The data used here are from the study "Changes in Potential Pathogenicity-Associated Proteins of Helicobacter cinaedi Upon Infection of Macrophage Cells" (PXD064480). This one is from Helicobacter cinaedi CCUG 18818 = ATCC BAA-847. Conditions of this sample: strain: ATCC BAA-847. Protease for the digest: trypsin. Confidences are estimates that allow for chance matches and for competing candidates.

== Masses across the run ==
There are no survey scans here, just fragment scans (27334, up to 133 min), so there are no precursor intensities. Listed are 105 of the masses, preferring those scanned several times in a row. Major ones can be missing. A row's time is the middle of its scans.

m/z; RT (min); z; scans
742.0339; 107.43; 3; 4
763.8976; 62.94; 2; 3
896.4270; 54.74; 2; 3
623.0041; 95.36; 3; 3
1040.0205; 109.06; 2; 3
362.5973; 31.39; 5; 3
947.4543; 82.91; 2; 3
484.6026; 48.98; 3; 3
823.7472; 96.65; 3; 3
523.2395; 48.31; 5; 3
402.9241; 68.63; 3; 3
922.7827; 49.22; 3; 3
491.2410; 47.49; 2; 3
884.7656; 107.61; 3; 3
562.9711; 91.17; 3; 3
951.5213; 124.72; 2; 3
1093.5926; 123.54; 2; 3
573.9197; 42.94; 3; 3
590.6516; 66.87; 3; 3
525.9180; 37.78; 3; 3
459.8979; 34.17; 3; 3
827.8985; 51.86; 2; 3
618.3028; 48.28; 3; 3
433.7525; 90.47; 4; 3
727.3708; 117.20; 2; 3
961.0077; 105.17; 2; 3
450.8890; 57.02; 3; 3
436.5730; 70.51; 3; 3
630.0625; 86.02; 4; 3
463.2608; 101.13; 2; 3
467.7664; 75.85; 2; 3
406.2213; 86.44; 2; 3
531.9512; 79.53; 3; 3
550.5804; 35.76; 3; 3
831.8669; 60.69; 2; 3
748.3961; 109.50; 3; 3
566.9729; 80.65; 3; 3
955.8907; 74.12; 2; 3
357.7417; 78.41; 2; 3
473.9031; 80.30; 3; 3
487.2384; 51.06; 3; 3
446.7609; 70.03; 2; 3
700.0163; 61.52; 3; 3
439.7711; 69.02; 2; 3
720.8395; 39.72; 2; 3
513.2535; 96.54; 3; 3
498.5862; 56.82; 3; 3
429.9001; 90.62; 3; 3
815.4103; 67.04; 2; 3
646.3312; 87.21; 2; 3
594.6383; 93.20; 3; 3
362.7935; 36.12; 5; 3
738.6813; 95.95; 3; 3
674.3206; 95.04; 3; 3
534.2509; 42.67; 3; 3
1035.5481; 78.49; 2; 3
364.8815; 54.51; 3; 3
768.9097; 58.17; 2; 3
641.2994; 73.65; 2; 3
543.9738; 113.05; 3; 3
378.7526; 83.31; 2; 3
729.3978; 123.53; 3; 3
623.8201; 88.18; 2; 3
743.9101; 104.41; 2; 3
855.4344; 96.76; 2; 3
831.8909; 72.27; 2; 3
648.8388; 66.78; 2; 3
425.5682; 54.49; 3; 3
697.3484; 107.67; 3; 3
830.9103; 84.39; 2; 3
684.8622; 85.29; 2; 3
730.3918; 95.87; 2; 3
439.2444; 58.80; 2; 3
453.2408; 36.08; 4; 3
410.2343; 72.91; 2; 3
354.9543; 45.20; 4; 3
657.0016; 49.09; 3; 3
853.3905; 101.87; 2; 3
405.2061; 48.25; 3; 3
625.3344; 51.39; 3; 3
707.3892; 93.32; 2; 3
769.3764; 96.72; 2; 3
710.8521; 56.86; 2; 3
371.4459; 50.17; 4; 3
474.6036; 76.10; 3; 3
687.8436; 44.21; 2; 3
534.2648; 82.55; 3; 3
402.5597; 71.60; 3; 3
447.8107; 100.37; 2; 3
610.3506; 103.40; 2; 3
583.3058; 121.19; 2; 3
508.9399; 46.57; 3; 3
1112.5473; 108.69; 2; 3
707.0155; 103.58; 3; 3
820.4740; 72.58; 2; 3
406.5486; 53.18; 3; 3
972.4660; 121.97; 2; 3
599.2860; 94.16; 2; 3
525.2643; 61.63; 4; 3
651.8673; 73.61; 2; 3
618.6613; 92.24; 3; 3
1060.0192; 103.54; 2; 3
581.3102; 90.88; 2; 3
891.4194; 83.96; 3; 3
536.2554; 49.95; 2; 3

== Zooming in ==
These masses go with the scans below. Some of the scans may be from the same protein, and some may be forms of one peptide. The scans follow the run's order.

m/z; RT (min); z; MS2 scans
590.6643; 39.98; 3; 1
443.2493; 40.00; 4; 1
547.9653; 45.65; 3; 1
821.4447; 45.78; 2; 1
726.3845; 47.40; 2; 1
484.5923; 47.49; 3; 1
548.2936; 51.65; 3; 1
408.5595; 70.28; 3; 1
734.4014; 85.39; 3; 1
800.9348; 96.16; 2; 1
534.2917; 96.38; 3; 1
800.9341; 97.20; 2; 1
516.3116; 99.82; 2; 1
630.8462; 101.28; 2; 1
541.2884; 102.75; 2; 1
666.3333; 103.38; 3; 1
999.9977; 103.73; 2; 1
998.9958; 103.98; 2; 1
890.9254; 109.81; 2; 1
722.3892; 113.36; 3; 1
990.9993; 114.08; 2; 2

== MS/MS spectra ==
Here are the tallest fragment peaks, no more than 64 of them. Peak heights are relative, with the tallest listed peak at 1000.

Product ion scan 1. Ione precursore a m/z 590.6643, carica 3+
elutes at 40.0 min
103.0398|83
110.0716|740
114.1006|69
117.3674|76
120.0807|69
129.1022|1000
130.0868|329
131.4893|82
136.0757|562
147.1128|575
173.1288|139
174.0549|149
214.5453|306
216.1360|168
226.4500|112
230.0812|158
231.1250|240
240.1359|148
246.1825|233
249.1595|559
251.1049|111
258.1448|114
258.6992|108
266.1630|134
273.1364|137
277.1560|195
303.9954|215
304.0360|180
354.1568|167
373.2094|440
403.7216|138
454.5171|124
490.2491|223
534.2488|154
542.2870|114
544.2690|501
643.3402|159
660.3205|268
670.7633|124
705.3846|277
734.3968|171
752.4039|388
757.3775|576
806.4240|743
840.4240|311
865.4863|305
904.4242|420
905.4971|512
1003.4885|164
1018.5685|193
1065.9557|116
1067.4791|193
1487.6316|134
Possible sequences: {"KHNATSLLVTSKDEVK": "firm, 99%"}
Fragment ions:
- 147.1128: y1 +K
- 246.1825: y2 +V
- 490.2491: y4 +DE
- 705.3846: y6 +SK
- 806.4240: y7 +T
- 403.7216: y7^2
- 905.4971: y8 +V
- 1018.5685: y9 +L
- 266.1630: b2 +KH
- 752.4039: b7
- 865.4863: b8 +L
- 129.1022: y1-18
- 130.0868: y1-17
- 734.3968: b7-18
- 110.0716: immonium H
Likely interfering peptide: IYM(+15.99)NVGNPEK/2 at m/z 590.79, with b2 277.1560, y3 373.2094, y5 544.2690, y6 643.3402, y8 904.4242, y9 1067.4791

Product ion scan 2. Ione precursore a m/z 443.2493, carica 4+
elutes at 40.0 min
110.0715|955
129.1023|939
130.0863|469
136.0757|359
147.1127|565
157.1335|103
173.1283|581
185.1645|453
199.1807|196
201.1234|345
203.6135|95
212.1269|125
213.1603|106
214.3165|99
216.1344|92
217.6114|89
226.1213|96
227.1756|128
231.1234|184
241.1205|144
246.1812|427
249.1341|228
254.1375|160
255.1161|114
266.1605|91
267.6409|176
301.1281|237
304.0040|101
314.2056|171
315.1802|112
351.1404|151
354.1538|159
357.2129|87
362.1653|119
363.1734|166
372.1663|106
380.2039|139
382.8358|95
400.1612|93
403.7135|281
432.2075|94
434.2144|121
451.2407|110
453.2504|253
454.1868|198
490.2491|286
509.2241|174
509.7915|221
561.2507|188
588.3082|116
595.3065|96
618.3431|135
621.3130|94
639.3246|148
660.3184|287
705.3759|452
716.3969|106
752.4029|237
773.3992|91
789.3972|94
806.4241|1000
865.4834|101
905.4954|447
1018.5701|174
Same neutral mass as scan 1, in a different charge state and at about the same time. Shared peaks include scan 1's y1, y2, y4, y6, y7, y7^2, y8 and y9.
Possible sequences: {"KHNATSLLVTSKDEVK": "firm, 99%"}
Fragment ions:
- 147.1127: y1 +K
- 246.1812: y2 +V
- 490.2491: y4 +DE
- 618.3431: y5 +K
- 705.3759: y6 +S
- 806.4241: y7 +T
- 403.7135: y7^2
- 905.4954: y8 +V
- 453.2504: y8^2
- 1018.5701: y9 +L
- 509.7915: y9^2
- 266.1605: b2 +KH
- 380.2039: b3 +N
- 451.2407: b4 +A
- 226.1213: b4^2
- 639.3246: b6 +TS
- 752.4029: b7 +L
- 865.4834: b8 +L
- 129.1023: y1-18
- 130.0863: y1-17
- 357.2129: y3-18
- 789.3972: y7-17
- 249.1341: b2-17
- 363.1734: b3-17
- 434.2144: b4-17
- 217.6114: b4-17^2
- 267.6409: b5-18^2
- 621.3130: b6-18
- 173.1283: internal SL-28
- 185.1645: internal LV-28
- 199.1807: internal LL-28
- 201.1234: internal SL
- 213.1603: internal LV
- 216.1344: internal SK
- 227.1756: internal LL
- 314.2056: internal SLL
- 432.2075: internal TSKD
- 110.0715: immonium H

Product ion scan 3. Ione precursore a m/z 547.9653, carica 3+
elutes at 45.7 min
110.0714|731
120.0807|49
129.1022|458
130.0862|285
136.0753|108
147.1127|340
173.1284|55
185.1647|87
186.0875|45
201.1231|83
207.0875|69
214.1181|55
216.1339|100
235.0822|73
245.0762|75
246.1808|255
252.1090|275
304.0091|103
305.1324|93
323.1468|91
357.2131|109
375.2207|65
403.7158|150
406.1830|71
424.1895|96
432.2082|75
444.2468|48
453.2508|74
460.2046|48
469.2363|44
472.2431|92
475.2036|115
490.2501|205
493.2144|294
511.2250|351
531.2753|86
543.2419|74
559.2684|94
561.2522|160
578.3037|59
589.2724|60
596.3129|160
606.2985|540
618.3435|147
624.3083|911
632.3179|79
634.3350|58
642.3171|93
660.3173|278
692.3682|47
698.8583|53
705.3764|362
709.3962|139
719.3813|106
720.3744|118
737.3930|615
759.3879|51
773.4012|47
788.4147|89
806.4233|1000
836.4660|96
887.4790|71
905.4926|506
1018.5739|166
Relative to scan 2, this peptide measures about 128.09 Da lighter. Shared peaks include scan 2's y4, y5, y6, y7, y7^2, y8, y8^2 and y9. Moved by the same mass: that scan's b3 to 252.1090 (b2 here), b4 to 323.1468 (b3 here), b6 to 511.2250 (b5 here), b7 to 624.3083 (b6 here), b8 to 737.3930 (b7 here).
Possible sequences: {"HNATSLLVTSKDEVK": "firm, 99%"}
Fragment ions:
- 147.1127: y1 +K
- 246.1808: y2 +V
- 375.2207: y3 +E
- 490.2501: y4 +D
- 618.3435: y5 +K
- 705.3764: y6 +S
- 806.4233: y7 +T
- 403.7158: y7^2
- 905.4926: y8 +V
- 453.2508: y8^2
- 1018.5739: y9 +L
- 252.1090: b2 +HN
- 323.1468: b3 +A
- 424.1895: b4 +T
- 511.2250: b5 +S
- 624.3083: b6 +L
- 737.3930: b7 +L
- 836.4660: b8 +V
- 634.3350: b12^2
- 698.8583: b13^2 +E
- 129.1022: y1-18
- 130.0862: y1-17
- 357.2131: y3-18
- 472.2431: y4-18
- 788.4147: y7-18
- 887.4790: y8-18
- 444.2468: y8-18^2
- 235.0822: b2-17
- 305.1324: b3-18
- 406.1830: b4-18
- 493.2144: b5-18
- 606.2985: b6-18
- 719.3813: b7-18
- 596.3129: a6
- 709.3962: a7
- 173.1284: internal SL-28
- 186.0875: internal NA
- 201.1231: internal SL
- 216.1339: internal SK
- 245.0762: internal DE
- 432.2082: internal TSKD
- 460.2046: internal SKDE
- 110.0714: immonium H

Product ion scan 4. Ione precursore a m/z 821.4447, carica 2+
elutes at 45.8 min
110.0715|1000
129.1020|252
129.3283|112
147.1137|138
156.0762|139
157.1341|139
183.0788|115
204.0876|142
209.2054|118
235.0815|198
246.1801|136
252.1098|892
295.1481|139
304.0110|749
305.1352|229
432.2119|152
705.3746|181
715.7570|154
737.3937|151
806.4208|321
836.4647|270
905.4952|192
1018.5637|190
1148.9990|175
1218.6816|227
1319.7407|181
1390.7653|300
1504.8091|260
Same neutral mass as scan 3, at another charge and at about the same time. Shared peaks include scan 3's b7, b8, y1, y2, y6, y7, y8 and y9.
Possible sequences: {"HNATSLLVTSKDEVK": "firm, 99%"}
Fragment ions:
- 147.1137: y1 +K
- 246.1801: y2 +V
- 705.3746: y6
- 806.4208: y7 +T
- 905.4952: y8 +V
- 1018.5637: y9 +L
- 1218.6816: y11 +SL
- 1319.7407: y12 +T
- 1390.7653: y13 +A
- 1504.8091: y14 +N
- 252.1098: b2 +HN
- 737.3937: b7
- 836.4647: b8 +V
- 129.1020: y1-18
- 235.0815: b2-17
- 305.1352: b3-18
- 295.1481: a3
- 110.0715: immonium H

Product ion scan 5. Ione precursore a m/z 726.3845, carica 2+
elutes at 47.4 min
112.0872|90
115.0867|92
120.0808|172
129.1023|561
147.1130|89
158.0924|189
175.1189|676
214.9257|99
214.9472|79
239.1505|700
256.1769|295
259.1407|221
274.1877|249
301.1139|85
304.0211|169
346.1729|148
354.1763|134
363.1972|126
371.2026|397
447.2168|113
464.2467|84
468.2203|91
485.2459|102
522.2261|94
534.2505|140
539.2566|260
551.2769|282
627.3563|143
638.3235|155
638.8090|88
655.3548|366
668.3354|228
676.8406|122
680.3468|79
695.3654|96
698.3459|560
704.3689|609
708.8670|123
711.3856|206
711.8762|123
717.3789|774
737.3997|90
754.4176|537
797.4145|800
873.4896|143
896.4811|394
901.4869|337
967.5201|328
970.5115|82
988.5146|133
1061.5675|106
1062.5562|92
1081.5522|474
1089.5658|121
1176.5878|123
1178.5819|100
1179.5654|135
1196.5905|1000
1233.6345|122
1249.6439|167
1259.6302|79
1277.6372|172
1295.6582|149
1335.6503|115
Possible sequences: {"VRDNAVVFSTSTR": "firm, 99%"}
Fragment ions:
- 175.1189: y1 +R
- 363.1972: y3 +ST
- 464.2467: y4 +T
- 551.2769: y5 +S
- 698.3459: y6 +F
- 797.4145: y7 +V
- 896.4811: y8 +V
- 967.5201: y9 +A
- 1081.5522: y10 +N
- 1196.5905: y11 +D
- 676.8406: y12^2 +R
- 256.1769: b2 +VR
- 371.2026: b3 +D
- 485.2459: b4 +N
- 655.3548: b6 +AV
- 754.4176: b7 +V
- 901.4869: b8 +F
- 988.5146: b9 +S
- 1089.5658: b10 +T
- 1176.5878: b11 +S
- 1277.6372: b12 +T
- 158.0924: y1-17
- 259.1407: y2-17
- 346.1729: y3-17
- 447.2168: y4-17
- 534.2505: y5-17
- 1178.5819: y11-18
- 1179.5654: y11-17
- 1335.6503: y12-17
- 668.3354: y12-17^2
- 239.1505: b2-17
- 354.1763: b3-17
- 468.2203: b4-17
- 539.2566: b5-17
- 638.3235: b6-17
- 737.3997: b7-17
- 970.5115: b9-18
- 1259.6302: b12-18
- 627.3563: a6
- 873.4896: a8
- 1061.5675: a10
- 1249.6439: a12
- 717.3789: precursor-18^2
- 301.1139: internal DNA
- 112.0872: immonium R-17
- 120.0808: immonium F

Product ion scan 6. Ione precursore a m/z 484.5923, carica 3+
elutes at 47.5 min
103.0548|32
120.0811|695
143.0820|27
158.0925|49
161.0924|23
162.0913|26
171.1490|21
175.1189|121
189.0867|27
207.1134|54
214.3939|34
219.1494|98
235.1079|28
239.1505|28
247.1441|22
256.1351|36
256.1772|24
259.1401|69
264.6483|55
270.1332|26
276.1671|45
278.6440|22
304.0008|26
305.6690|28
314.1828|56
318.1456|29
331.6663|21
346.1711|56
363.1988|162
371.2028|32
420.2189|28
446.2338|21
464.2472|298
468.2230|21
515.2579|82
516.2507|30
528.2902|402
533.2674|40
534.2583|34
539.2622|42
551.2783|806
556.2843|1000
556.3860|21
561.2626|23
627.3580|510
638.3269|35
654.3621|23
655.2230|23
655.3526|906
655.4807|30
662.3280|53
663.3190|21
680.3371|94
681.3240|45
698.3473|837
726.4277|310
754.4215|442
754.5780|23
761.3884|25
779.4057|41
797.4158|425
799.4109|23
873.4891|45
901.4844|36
The same neutral mass as scan 5, at another charge and at about the same time. The peaks in common include that scan's b7, b8, y1, y3, y4, y5, y6 and y7.
Possible sequences: {"VRDNAVVFSTSTR": "firm, 99%"}
Fragment ions:
- 175.1189: y1 +R
- 276.1671: y2 +T
- 363.1988: y3 +S
- 464.2472: y4 +T
- 551.2783: y5 +S
- 698.3473: y6 +F
- 797.4158: y7 +V
- 256.1772: b2 +VR
- 371.2028: b3 +D
- 556.2843: b5 +NA
- 278.6440: b5^2
- 655.3526: b6 +V
- 754.4215: b7 +V
- 901.4844: b8 +F
- 158.0925: y1-17
- 259.1401: y2-17
- 346.1711: y3-17
- 446.2338: y4-18
- 533.2674: y5-18
- 680.3371: y6-18
- 681.3240: y6-17
- 779.4057: y7-18
- 239.1505: b2-17
- 120.0811: b2-17^2
- 468.2230: b4-17
- 539.2622: b5-17
- 270.1332: b5-17^2
- 638.3269: b6-17
- 528.2902: a5
- 627.3580: a6
- 726.4277: a7
- 873.4891: a8
- 161.0924: internal ST-28
- 189.0867: internal ST
- 207.1134: internal FS-28
- 219.1494: internal VF-28
- 235.1079: internal FS
- 247.1441: internal VF

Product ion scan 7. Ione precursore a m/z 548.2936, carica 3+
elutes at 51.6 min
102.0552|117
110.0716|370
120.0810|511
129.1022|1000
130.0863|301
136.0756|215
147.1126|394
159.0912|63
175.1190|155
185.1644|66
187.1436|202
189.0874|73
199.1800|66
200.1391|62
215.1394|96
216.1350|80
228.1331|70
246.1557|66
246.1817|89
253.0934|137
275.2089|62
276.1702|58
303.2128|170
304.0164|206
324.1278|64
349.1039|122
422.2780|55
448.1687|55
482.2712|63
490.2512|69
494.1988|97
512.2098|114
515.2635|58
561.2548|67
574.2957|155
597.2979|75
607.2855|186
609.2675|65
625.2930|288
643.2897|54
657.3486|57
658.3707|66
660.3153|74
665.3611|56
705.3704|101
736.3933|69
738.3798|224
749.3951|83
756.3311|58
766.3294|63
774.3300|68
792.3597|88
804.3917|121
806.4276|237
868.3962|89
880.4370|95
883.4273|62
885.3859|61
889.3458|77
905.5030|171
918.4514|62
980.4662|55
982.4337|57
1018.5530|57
Against scan 4, the neutral mass is about 0.98 Da heavier. Shared peaks include scan 4's y1, y2, y6, y7 and y8. Shifted by that mass: scan 4's b2 to 253.0934, b7 to 738.3798.
Possible sequences: {"HN(+0.98)ATSLLVTSKDEVK": "firm, 98%"}
Fragment ions:
- 147.1126: y1 +K
- 246.1817: y2 +V
- 490.2512: y4 +DE
- 705.3704: y6 +SK
- 806.4276: y7 +T
- 905.5030: y8 +V
- 253.0934: b2 +HN(+0.98)
- 324.1278: b3 +A
- 512.2098: b5 +TS
- 625.2930: b6 +L
- 738.3798: b7 +L
- 129.1022: y1-18
- 130.0863: y1-17
- 494.1988: b5-18
- 607.2855: b6-18
- 597.2979: a6
- 102.0552: immonium E
- 110.0716: immonium H

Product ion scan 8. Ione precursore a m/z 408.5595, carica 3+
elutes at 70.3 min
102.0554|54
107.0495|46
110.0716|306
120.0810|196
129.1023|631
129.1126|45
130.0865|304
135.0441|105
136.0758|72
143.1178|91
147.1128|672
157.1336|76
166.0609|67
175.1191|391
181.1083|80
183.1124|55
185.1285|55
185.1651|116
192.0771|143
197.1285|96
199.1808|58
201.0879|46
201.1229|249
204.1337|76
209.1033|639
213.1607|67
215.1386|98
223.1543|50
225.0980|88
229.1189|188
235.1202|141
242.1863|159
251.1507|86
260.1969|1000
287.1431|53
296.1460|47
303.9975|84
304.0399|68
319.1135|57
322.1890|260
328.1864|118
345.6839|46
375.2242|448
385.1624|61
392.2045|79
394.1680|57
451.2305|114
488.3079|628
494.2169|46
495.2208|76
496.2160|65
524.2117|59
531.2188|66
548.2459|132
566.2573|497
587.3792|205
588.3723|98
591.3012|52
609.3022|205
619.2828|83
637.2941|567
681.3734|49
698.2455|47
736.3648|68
Possible sequences: {"AHLEDAVIDLK": "firm, 99%"}
Fragment ions:
- 147.1128: y1 +K
- 260.1969: y2 +L
- 375.2242: y3 +D
- 488.3079: y4 +I
- 587.3792: y5 +V
- 209.1033: b2 +AH
- 322.1890: b3 +L
- 451.2305: b4 +E
- 566.2573: b5 +D
- 637.2941: b6 +A
- 736.3648: b7 +V
- 129.1023: y1-18
- 130.0865: y1-17
- 242.1863: y2-18
- 548.2459: b5-18
- 619.2828: b6-18
- 181.1083: a2
- 609.3022: a6
- 185.1651: internal VI-28
- 201.1229: internal ID-28
- 213.1607: internal VI
- 223.1543: internal HL-28
- 229.1189: internal ID
- 251.1507: internal HL
- 328.1864: internal VID
- 495.2208: internal HLED
- 102.0554: immonium E
- 110.0716: immonium H

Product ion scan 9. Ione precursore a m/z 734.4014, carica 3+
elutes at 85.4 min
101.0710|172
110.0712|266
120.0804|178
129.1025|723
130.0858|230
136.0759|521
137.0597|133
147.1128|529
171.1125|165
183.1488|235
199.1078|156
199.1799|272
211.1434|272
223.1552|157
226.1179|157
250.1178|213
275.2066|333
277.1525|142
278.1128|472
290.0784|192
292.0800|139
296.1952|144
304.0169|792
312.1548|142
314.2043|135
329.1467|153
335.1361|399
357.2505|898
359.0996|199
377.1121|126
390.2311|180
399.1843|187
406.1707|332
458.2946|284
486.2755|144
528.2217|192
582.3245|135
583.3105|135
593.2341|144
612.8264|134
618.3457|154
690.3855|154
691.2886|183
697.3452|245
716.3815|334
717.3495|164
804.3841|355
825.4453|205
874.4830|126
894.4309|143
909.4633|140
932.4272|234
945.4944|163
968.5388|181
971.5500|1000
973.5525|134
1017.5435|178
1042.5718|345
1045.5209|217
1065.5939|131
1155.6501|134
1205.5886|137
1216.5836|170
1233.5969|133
Possible sequences: {"LPTAEEYLQIAPQKIDDKK as its M+1 isotope": "firm, 99%"}
Fragment ions:
- 147.1128: y1 +K
- 275.2066: y2 +K
- 390.2311: y3 +D
- 618.3457: y5 +ID
- 874.4830: y7 +QK
- 971.5500: y8 +P
- 486.2755: y8^2
- 1042.5718: y9 +A
- 1155.6501: y10 +I
- 211.1434: b2 +LP
- 804.3841: b7
- 1045.5209: b9 +LQ
- 129.1025: y1-18
- 130.0858: y1-17
- 690.3855: y12-17^2
- 183.1488: a2
- 399.1843: internal PTAE
- 582.3245: internal PQKID
- 691.2886: internal PTAEEY
- 697.3452: internal PQKIDD
- 101.0710: immonium Q
- 136.0759: immonium Y

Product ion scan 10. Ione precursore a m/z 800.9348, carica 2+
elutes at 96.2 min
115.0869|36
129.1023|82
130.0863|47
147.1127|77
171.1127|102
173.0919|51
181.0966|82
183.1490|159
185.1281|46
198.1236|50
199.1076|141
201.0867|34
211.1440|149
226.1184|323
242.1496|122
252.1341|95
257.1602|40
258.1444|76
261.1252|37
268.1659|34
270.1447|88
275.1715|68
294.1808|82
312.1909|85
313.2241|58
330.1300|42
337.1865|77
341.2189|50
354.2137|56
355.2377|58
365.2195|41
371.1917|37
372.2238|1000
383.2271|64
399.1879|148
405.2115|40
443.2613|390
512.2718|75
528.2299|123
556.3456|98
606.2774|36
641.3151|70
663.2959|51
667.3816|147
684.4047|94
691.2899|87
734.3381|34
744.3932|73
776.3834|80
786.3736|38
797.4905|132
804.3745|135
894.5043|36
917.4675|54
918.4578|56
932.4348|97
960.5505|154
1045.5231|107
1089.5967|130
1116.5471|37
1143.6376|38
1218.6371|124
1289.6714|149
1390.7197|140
Possible sequences: {"LPTAEEYLQIAPQK": "firm, 99%"}
Fragment ions:
- 147.1127: y1 +K
- 275.1715: y2 +Q
- 372.2238: y3 +P
- 443.2613: y4 +A
- 556.3456: y5 +I
- 684.4047: y6 +Q
- 797.4905: y7 +L
- 960.5505: y8 +Y
- 1089.5967: y9 +E
- 1218.6371: y10 +E
- 1289.6714: y11 +A
- 1390.7197: y12 +T
- 744.3932: y13^2 +P
- 211.1440: b2 +LP
- 312.1909: b3 +T
- 383.2271: b4 +A
- 512.2718: b5 +E
- 641.3151: b6 +E
- 804.3745: b7 +Y
- 917.4675: b8 +L
- 1045.5231: b9 +Q
- 129.1023: y1-18
- 130.0863: y1-17
- 257.1602: y2-18
- 258.1444: y2-17
- 354.2137: y3-18
- 667.3816: y6-17
- 294.1808: b3-18
- 365.2195: b4-18
- 786.3736: b7-18
- 183.1490: a2
- 776.3834: a7
- 171.1127: internal PT-28
- 173.0919: internal TA
- 181.0966: internal PT-18
- 185.1281: internal IA
- 198.1236: internal PQ-28
- 199.1076: internal PT
- 201.0867: internal AE
- 226.1184: internal PQ
- 242.1496: internal LQ
- 252.1341: internal PTA-18
- 270.1447: internal PTA
- 330.1300: internal AEE
- 399.1879: internal PTAE
- 405.2115: internal YLQ
- 528.2299: internal PTAEE
- 691.2899: internal PTAEEY

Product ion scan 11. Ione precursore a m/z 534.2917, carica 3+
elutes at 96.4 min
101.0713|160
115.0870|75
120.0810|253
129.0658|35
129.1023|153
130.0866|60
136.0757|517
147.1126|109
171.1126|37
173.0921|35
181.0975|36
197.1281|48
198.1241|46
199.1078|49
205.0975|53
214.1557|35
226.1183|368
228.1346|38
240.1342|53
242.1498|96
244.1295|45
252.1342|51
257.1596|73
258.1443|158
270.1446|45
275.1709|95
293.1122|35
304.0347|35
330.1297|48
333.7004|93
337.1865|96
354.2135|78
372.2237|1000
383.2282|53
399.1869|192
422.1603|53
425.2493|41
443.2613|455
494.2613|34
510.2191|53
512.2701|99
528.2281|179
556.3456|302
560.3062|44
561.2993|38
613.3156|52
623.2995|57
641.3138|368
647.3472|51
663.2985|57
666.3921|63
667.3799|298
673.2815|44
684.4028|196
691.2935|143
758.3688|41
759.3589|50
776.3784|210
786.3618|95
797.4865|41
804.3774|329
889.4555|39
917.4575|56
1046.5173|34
The same neutral mass as scan 10, at another charge and at about the same time. Shared peaks include that scan's b8, y1, y2, y3, y4, y5, y6 and y7.
Possible sequences: {"LPTAEEYLQIAPQK": "firm, 99%"}
Fragment ions:
- 147.1126: y1 +K
- 275.1709: y2 +Q
- 372.2237: y3 +P
- 443.2613: y4 +A
- 556.3456: y5 +I
- 684.4028: y6 +Q
- 797.4865: y7 +L
- 383.2282: b4
- 512.2701: b5 +E
- 641.3138: b6 +E
- 804.3774: b7 +Y
- 917.4575: b8 +L
- 129.1023: y1-18
- 130.0866: y1-17
- 257.1596: y2-18
- 258.1443: y2-17
- 354.2135: y3-18
- 425.2493: y4-18
- 667.3799: y6-17
- 494.2613: b5-18
- 623.2995: b6-18
- 786.3618: b7-18
- 613.3156: a6
- 776.3784: a7
- 171.1126: internal PT-28
- 173.0921: internal TA
- 181.0975: internal PT-18
- 198.1241: internal PQ-28
- 199.1078: internal PT
- 214.1557: internal LQ-28
- 226.1183: internal PQ
- 242.1498: internal LQ
- 252.1342: internal PTA-18
- 270.1446: internal PTA
- 293.1122: internal EY
- 330.1297: internal AEE
- 399.1869: internal PTAE
- 528.2281: internal PTAEE
- 691.2935: internal PTAEEY
- 101.0713: immonium Q
- 136.0757: immonium Y

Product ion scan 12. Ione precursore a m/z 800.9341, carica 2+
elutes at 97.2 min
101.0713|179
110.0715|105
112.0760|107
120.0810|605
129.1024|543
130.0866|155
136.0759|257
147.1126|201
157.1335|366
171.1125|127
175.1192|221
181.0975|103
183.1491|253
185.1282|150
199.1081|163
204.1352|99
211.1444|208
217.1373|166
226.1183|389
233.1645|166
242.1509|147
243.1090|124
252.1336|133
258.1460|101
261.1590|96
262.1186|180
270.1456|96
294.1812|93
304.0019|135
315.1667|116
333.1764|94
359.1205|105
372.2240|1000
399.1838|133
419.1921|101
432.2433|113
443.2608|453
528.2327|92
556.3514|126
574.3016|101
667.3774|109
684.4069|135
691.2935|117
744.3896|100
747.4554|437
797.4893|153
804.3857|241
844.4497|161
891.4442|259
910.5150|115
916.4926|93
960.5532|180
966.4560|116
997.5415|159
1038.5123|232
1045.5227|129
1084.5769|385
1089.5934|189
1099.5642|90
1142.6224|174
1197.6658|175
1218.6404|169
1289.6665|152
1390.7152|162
The same neutral mass as scan 11, at another charge. Shared peaks include that scan's b7, y1, y3, y4, y5, y6 and y7.
Possible sequences: {"LPTAEEYLQIAPQK": "firm, 99%"}
Fragment ions:
- 147.1126: y1 +K
- 372.2240: y3 +PQ
- 443.2608: y4 +A
- 556.3514: y5 +I
- 684.4069: y6 +Q
- 797.4893: y7 +L
- 960.5532: y8 +Y
- 1089.5934: y9 +E
- 1218.6404: y10 +E
- 1289.6665: y11 +A
- 1390.7152: y12 +T
- 744.3896: y13^2 +P
- 211.1444: b2 +LP
- 804.3857: b7
- 1045.5227: b9 +LQ
- 129.1024: y1-18
- 130.0866: y1-17
- 258.1460: y2-17
- 667.3774: y6-17
- 294.1812: b3-18
- 183.1491: a2
- 252.1336: internal PTA-18
- 270.1456: internal PTA
- 528.2327: internal PTAEE
- 691.2935: internal PTAEEY
- 101.0713: immonium Q
- 136.0759: immonium Y

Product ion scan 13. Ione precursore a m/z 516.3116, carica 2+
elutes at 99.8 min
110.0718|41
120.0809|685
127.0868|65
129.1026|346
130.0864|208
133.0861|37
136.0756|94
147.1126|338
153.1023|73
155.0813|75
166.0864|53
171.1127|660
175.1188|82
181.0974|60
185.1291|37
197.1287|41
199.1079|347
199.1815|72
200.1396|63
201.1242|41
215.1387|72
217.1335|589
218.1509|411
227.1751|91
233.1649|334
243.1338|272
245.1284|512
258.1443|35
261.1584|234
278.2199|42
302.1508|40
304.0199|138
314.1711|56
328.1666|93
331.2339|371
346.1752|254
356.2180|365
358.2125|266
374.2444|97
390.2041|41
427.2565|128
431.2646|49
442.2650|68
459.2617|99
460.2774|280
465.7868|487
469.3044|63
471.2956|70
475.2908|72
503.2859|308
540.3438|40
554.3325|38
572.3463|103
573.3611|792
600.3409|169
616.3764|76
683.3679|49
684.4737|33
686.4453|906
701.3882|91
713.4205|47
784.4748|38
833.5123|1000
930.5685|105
Possible sequences: {"TPFIIEIAK": "firm, 99%"}
Fragment ions:
- 147.1126: y1 +K
- 218.1509: y2 +A
- 331.2339: y3 +I
- 460.2774: y4 +E
- 573.3611: y5 +I
- 686.4453: y6 +I
- 833.5123: y7 +F
- 930.5685: y8 +P
- 465.7868: y8^2
- 199.1079: b2 +TP
- 346.1752: b3 +F
- 459.2617: b4 +I
- 572.3463: b5 +I
- 701.3882: b6 +E
- 129.1026: y1-18
- 130.0864: y1-17
- 200.1396: y2-18
- 201.1242: y2-17
- 442.2650: y4-18
- 181.0974: b2-18
- 328.1666: b3-18
- 554.3325: b5-18
- 171.1127: a2
- 431.2646: a4
- 185.1291: internal IA
- 199.1815: internal II-28
- 215.1387: internal IE-28
- 217.1335: internal PF-28
- 227.1751: internal II
- 233.1649: internal FI-28
- 243.1338: internal IE
- 245.1284: internal PF
- 261.1584: internal FI
- 314.1711: internal EIA
- 356.2180: internal IIE
- 358.2125: internal PFI
- 374.2444: internal FII
- 427.2565: internal IEIA
- 469.3044: internal IIEI
- 471.2956: internal PFII
- 503.2859: internal FIIE
- 600.3409: internal PFIIE
- 713.4205: internal PFIIEI
- 120.0809: immonium F

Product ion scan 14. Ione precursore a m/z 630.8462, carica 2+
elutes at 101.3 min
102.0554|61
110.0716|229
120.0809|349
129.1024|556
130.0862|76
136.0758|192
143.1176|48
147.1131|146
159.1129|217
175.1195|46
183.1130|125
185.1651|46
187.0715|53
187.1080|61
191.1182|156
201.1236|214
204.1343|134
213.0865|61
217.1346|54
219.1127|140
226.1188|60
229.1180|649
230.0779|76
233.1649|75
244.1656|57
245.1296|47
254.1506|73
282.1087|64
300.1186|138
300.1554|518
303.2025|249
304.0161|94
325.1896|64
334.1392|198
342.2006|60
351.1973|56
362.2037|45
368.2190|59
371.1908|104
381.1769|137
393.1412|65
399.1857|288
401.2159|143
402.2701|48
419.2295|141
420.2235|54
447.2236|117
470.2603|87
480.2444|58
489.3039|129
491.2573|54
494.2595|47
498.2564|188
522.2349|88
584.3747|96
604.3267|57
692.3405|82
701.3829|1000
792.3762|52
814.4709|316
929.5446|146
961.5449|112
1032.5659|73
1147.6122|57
Possible sequences: {"LDAFLPDSVVGK": "firm, 99%"}
Fragment ions:
- 147.1131: y1 +K
- 204.1343: y2 +G
- 303.2025: y3 +V
- 402.2701: y4 +V
- 489.3039: y5 +S
- 604.3267: y6 +D
- 701.3829: y7 +P
- 351.1973: y7^2
- 814.4709: y8 +L
- 961.5449: y9 +F
- 1032.5659: y10 +A
- 1147.6122: y11 +D
- 229.1180: b2 +LD
- 300.1554: b3 +A
- 447.2236: b4 +F
- 129.1024: y1-18
- 130.0862: y1-17
- 187.1080: y2-17
- 201.1236: a2
- 419.2295: a4
- 187.0715: internal DA
- 191.1182: internal AF-28
- 213.0865: internal PD
- 219.1127: internal AF
- 282.1087: internal PDS-18
- 300.1186: internal PDS
- 334.1392: internal DAF
- 399.1857: internal PDSV
- 498.2564: internal PDSVV
- 120.0809: immonium F

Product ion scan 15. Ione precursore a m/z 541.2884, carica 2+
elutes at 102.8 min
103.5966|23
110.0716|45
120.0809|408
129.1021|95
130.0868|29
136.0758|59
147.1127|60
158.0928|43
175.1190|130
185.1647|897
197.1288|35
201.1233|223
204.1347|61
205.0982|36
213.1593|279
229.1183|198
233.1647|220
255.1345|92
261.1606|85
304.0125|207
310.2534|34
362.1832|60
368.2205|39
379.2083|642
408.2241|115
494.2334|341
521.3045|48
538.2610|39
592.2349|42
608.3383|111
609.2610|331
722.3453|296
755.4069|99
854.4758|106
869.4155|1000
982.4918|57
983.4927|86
Possible sequences: {"VIFLDDGFR": "firm, 99%"}
Fragment ions:
- 175.1190: y1 +R
- 379.2083: y3 +GF
- 494.2334: y4 +D
- 609.2610: y5 +D
- 722.3453: y6 +L
- 869.4155: y7 +F
- 982.4918: y8 +I
- 213.1593: b2 +VI
- 158.0928: y1-17
- 362.1832: y3-17
- 592.2349: y5-17
- 185.1647: a2
- 201.1233: internal LD-28
- 205.0982: internal GF
- 229.1183: internal LD
- 233.1647: internal IF-28
- 261.1606: internal IF
- 120.0809: immonium F

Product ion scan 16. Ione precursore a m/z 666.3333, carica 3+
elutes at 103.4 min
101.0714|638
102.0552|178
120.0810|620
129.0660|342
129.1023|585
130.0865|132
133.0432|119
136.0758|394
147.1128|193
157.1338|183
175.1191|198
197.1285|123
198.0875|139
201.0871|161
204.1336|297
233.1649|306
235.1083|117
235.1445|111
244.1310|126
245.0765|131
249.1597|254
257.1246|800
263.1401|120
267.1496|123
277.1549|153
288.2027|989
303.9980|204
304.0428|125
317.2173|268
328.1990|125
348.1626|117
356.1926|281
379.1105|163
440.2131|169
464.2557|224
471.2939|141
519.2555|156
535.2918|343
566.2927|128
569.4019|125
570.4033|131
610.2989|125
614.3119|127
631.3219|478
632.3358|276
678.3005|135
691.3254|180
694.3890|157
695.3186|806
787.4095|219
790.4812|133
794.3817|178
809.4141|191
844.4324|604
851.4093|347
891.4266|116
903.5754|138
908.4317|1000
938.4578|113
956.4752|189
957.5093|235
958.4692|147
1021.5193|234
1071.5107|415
Possible sequences: {"GAQVYLGSAELGGVC(+57.02)AM(+15.99)LGK": "firm, 99%"}
Fragment ions:
- 147.1128: y1 +K
- 204.1336: y2 +G
- 317.2173: y3 +L
- 464.2557: y4 +M(+15.99)
- 535.2918: y5 +A
- 695.3186: y6 +C(+57.02)
- 348.1626: y6^2
- 794.3817: y7 +V
- 851.4093: y8 +G
- 908.4317: y9 +G
- 1021.5193: y10 +L
- 129.0660: b2 +GA
- 257.1246: b3 +Q
- 356.1926: b4 +V
- 519.2555: b5 +Y
- 632.3358: b6 +L
- 129.1023: y1-18
- 130.0865: y1-17
- 471.2939: y5-64
- 631.3219: y6-64
- 678.3005: y6-17
- 787.4095: y8-64
- 844.4324: y9-64
- 958.4692: b10-18
- 101.0714: a2
- 328.1990: a4
- 201.0871: internal AE
- 235.1445: internal VY-28
- 249.1597: internal YL-28
- 263.1401: internal VY
- 277.1549: internal YL
- 379.1105: internal C(+57.02)AM(+15.99)
- 102.0552: immonium E
- 133.0432: immonium C(cam)
- 136.0758: immonium Y

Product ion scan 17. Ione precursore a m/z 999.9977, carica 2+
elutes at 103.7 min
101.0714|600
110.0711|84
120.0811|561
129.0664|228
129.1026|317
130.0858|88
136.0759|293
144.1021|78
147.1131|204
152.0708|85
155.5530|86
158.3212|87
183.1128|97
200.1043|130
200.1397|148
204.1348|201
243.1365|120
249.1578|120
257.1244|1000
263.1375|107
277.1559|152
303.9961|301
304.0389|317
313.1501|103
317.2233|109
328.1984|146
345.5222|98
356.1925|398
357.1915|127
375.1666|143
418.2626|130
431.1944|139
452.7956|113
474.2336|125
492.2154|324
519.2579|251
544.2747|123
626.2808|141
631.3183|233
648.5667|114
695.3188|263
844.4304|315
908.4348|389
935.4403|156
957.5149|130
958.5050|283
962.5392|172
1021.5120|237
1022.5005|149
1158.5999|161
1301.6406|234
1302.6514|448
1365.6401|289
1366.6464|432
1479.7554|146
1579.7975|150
Possible sequences: {"GAQVYLGSAELGGVC(+57.02)AM(+15.99)LGK as its M+2 isotope": "firm, 99%"}
Fragment ions:
- 147.1131: y1 +K
- 204.1348: y2 +G
- 317.2233: y3 +L
- 695.3188: y6 +C(+57.02)AM(+15.99)
- 908.4348: y9 +GGV
- 1021.5120: y10 +L
- 1365.6401: y14
- 129.0664: b2 +GA
- 257.1244: b3 +Q
- 356.1925: b4 +V
- 519.2579: b5 +Y
- 1302.6514: b14
- 129.1026: y1-18
- 130.0858: y1-17
- 844.4304: y9-64
- 957.5149: y10-64
- 101.0714: a2
- 328.1984: a4
- 200.1043: internal AQ
- 243.1365: internal EL
- 249.1578: internal YL-28
- 263.1375: internal VY
- 277.1559: internal YL
- 136.0759: immonium Y
- 1366.6464: y14 isotope

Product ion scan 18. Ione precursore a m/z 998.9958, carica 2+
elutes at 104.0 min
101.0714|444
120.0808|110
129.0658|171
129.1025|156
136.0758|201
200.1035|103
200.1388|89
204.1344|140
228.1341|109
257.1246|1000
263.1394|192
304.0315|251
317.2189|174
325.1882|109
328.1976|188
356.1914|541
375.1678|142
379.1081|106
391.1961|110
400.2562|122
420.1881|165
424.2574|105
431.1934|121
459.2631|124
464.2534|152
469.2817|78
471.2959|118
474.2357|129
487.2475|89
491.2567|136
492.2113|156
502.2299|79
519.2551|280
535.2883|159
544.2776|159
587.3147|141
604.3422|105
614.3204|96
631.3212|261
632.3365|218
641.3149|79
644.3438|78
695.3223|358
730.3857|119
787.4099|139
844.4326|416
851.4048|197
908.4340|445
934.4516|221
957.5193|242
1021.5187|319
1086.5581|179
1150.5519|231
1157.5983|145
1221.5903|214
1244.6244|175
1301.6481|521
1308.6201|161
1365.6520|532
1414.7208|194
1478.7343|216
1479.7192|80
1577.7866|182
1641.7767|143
Same neutral mass as scan 16, in a different charge state. Shared peaks include scan 16's y2, y3, y4, y5, y6, y8, y9 and y10.
Possible sequences: {"GAQVYLGSAELGGVC(+57.02)AM(+15.99)LGK": "firm, 99%"}
Fragment ions:
- 204.1344: y2 +GK
- 317.2189: y3 +L
- 464.2534: y4 +M(+15.99)
- 535.2883: y5 +A
- 695.3223: y6 +C(+57.02)
- 851.4048: y8 +GV
- 908.4340: y9 +G
- 1021.5187: y10 +L
- 1150.5519: y11 +E
- 1221.5903: y12 +A
- 1308.6201: y13 +S
- 1365.6520: y14 +G
- 1478.7343: y15 +L
- 1641.7767: y16 +Y
- 129.0658: b2 +GA
- 257.1246: b3 +Q
- 356.1914: b4 +V
- 519.2551: b5 +Y
- 632.3365: b6 +L
- 129.1025: y1-18
- 400.2562: y4-64
- 471.2959: y5-64
- 631.3212: y6-64
- 787.4099: y8-64
- 844.4326: y9-64
- 957.5193: y10-64
- 1086.5581: y11-64
- 1157.5983: y12-64
- 1244.6244: y13-64
- 1301.6481: y14-64
- 502.2299: b5-17
- 614.3204: b6-18
- 101.0714: a2
- 328.1976: a4
- 604.3422: a6
- 200.1035: internal AQ
- 200.1388: internal QV-28
- 228.1341: internal QV
- 263.1394: internal VY
- 379.1081: internal C(+57.02)AM(+15.99)
- 391.1961: internal QVY
- 136.0758: immonium Y

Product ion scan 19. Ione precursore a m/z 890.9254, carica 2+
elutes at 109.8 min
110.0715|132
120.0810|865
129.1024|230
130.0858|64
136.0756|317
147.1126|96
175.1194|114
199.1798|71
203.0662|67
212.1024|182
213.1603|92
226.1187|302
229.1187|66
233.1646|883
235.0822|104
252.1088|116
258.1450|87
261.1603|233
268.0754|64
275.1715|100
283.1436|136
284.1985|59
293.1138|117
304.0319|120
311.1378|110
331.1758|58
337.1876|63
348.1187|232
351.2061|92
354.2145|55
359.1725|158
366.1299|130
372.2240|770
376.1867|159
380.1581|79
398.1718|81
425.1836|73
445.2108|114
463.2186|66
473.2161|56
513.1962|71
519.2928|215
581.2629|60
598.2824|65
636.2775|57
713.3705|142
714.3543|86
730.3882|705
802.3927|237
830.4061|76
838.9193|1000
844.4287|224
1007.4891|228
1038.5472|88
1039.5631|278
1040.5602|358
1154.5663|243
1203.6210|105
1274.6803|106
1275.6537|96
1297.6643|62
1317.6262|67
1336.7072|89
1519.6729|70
Possible sequences: {"FIDSYFYNPNFPQK as its M+1 isotope": "firm, 99%"}
Fragment ions:
- 147.1126: y1 +K
- 275.1715: y2 +Q
- 372.2240: y3 +P
- 519.2928: y4 +F
- 730.3882: y6 +PN
- 844.4287: y7 +N
- 1007.4891: y8 +Y
- 1154.5663: y9 +F
- 1317.6262: y10 +Y
- 1519.6729: y12 +DS
- 261.1603: b2 +FI
- 376.1867: b3 +D
- 463.2186: b4 +S
- 129.1024: y1-18
- 130.0858: y1-17
- 258.1450: y2-17
- 354.2145: y3-18
- 445.2108: b4-18
- 233.1646: a2
- 203.0662: internal DS
- 212.1024: internal NP
- 226.1187: internal PQ
- 229.1187: internal ID
- 283.1436: internal YF-28
- 311.1378: internal YF
- 348.1187: internal DSY-18
- 359.1725: internal PNF
- 366.1299: internal DSY
- 380.1581: internal SYF-18
- 398.1718: internal SYF
- 425.1836: internal FYN
- 473.2161: internal NPNF
- 513.1962: internal DSYF
- 120.0810: immonium F
- 136.0756: immonium Y

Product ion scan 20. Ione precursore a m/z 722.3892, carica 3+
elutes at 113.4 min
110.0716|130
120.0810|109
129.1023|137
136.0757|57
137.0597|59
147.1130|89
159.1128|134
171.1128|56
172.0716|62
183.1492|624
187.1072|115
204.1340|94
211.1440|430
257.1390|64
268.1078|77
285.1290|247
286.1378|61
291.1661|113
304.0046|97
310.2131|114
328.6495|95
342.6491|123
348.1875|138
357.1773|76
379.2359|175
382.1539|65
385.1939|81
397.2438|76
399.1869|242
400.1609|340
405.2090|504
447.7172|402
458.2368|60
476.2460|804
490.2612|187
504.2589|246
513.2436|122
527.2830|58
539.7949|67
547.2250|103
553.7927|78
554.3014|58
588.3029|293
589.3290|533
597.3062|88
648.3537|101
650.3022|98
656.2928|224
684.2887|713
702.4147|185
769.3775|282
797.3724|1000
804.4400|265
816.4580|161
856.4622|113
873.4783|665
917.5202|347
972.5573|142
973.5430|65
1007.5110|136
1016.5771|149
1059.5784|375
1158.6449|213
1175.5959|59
Possible sequences: {"FHDFHIPIVSVGNLIAGGSGK": "firm, 99%"}
Fragment ions:
- 147.1130: y1 +K
- 204.1340: y2 +G
- 291.1661: y3 +S
- 348.1875: y4 +G
- 405.2090: y5 +G
- 476.2460: y6 +A
- 589.3290: y7 +I
- 702.4147: y8 +L
- 816.4580: y9 +N
- 873.4783: y10 +G
- 1059.5784: y12 +SV
- 1158.6449: y13 +V
- 400.1609: b3 +FHD
- 547.2250: b4 +F
- 684.2887: b5 +H
- 342.6491: b5^2
- 797.3724: b6 +I
- 399.1869: b6^2
- 447.7172: b7^2 +P
- 1007.5110: b8 +I
- 504.2589: b8^2
- 553.7927: b9^2 +V
- 597.3062: b10^2 +S
- 129.1023: y1-18
- 187.1072: y2-17
- 458.2368: y6-18
- 382.1539: b3-18
- 1175.5959: b10-18
- 588.3029: b10-18^2
- 257.1390: a2
- 656.2928: a5
- 769.3775: a6
- 172.0716: internal GN
- 183.1492: internal IP-28
- 211.1440: internal IP
- 310.2131: internal PIV
- 397.2438: internal PIVS
- 513.2436: internal DFHI
- 110.0716: immonium H
- 120.0810: immonium F

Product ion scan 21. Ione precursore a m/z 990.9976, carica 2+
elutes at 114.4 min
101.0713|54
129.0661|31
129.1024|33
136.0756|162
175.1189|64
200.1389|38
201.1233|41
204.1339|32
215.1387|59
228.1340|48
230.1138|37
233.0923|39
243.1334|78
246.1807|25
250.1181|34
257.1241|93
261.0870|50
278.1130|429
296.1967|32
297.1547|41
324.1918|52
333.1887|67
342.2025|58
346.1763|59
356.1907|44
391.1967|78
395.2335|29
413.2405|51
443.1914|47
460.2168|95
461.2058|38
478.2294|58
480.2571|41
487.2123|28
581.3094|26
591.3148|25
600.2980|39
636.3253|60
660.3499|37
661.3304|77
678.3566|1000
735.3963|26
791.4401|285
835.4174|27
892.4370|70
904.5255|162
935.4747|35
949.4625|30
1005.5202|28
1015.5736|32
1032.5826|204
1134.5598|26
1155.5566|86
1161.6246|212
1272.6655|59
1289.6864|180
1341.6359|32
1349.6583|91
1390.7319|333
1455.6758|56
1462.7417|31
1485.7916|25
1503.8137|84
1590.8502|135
Compared with scan 18, this peptide measures about 16.00 Da lighter. Shared peaks include that scan's b2, b3, b4 and y2. Moved by the same mass: that scan's y8 to 835.4174, y9 to 892.4370, y10 to 1005.5202, y11 to 1134.5598, y14 to 1349.6583.
Possible sequences: {"GAQVYLGSAELGGVC(+57.02)AMLGK": "good, 90%", "ELVAINWGYAEVSSTDVK": "speculative, 5%"}
Another sequence also explains some of the peaks.
Fragment ions (best match):
- 204.1339: y2 +GK
- 835.4174: y8
- 892.4370: y9 +G
- 1005.5202: y10 +L
- 1134.5598: y11 +E
- 1349.6583: y14 +GSA
- 1462.7417: y15 +L
- 129.0661: b2 +GA
- 257.1241: b3 +Q
- 356.1907: b4 +V
- 129.1024: y1-18
- 101.0713: a2
- 136.0756: immonium Y
Likely interfering peptide: YNISLTQEQIIPTFGTR/2 at m/z 991.02, with y1 175.1189, b2 278.1130, y3 333.1887, b3 391.1967, b4 478.2294, y4 480.2571, b5 591.3148, y6 678.3566, y7 791.4401, y8 904.5255, b8 949.4625, y9 1032.5826, y10 1161.6246, y11 1289.6864, y12 1390.7319, y13 1503.8137, y14 1590.8502

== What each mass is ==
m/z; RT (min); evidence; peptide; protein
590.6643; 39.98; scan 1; KHNATSLLVTSKDEVK; lpxK
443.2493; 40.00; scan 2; KHNATSLLVTSKDEVK; lpxK
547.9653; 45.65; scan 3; HNATSLLVTSKDEVK; lpxK
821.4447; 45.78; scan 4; HNATSLLVTSKDEVK; lpxK
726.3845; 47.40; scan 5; VRDNAVVFSTSTR; acnB
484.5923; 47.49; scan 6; VRDNAVVFSTSTR; acnB
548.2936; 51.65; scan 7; HN(+0.98)ATSLLVTSKDEVK; lpxK
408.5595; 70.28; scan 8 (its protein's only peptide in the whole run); AHLEDAVIDLK; Toxin-antitoxin system, antitoxin component, AbrB family (A0AAI8MNG2) (rests on one peptide)
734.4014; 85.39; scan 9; LPTAEEYLQIAPQKIDDKK as its M+1 isotope; acnB
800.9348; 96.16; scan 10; LPTAEEYLQIAPQK; acnB
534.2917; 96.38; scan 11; LPTAEEYLQIAPQK; acnB
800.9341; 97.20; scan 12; LPTAEEYLQIAPQK; acnB
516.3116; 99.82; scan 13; TPFIIEIAK; lpxK
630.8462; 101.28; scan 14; LDAFLPDSVVGK; lpxK
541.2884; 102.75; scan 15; VIFLDDGFR; lpxK
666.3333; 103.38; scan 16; GAQVYLGSAELGGVC(+57.02)AM(+15.99)LGK; acnB
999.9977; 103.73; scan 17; GAQVYLGSAELGGVC(+57.02)AM(+15.99)LGK as its M+2 isotope; acnB
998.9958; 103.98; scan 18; GAQVYLGSAELGGVC(+57.02)AM(+15.99)LGK; acnB
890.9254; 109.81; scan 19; FIDSYFYNPNFPQK as its M+1 isotope; lpxK
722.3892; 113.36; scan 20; FHDFHIPIVSVGNLIAGGSGK; lpxK
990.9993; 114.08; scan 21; GAQVYLGSAELGGVC(+57.02)AMLGK; acnB

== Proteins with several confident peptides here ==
- Scans 1, 2, 3, 4, 7, 13, 14, 15, 19 and 20: 7 peptides of Tetraacyldisaccharide 4'-kinase (lpxK, A0AAI8MKQ1). These scans cover residues 3-16, 42-71, 142-150, 222-233 and 253-268 of its 307 residues.
- Scans 5, 6, 9, 10, 11, 12, 16, 17, 18 and 21: 4 peptides of Aconitate hydratase B (acnB, A0AAI8QH17). These scans cover residues 783-795 and 804-842 of its 859 residues.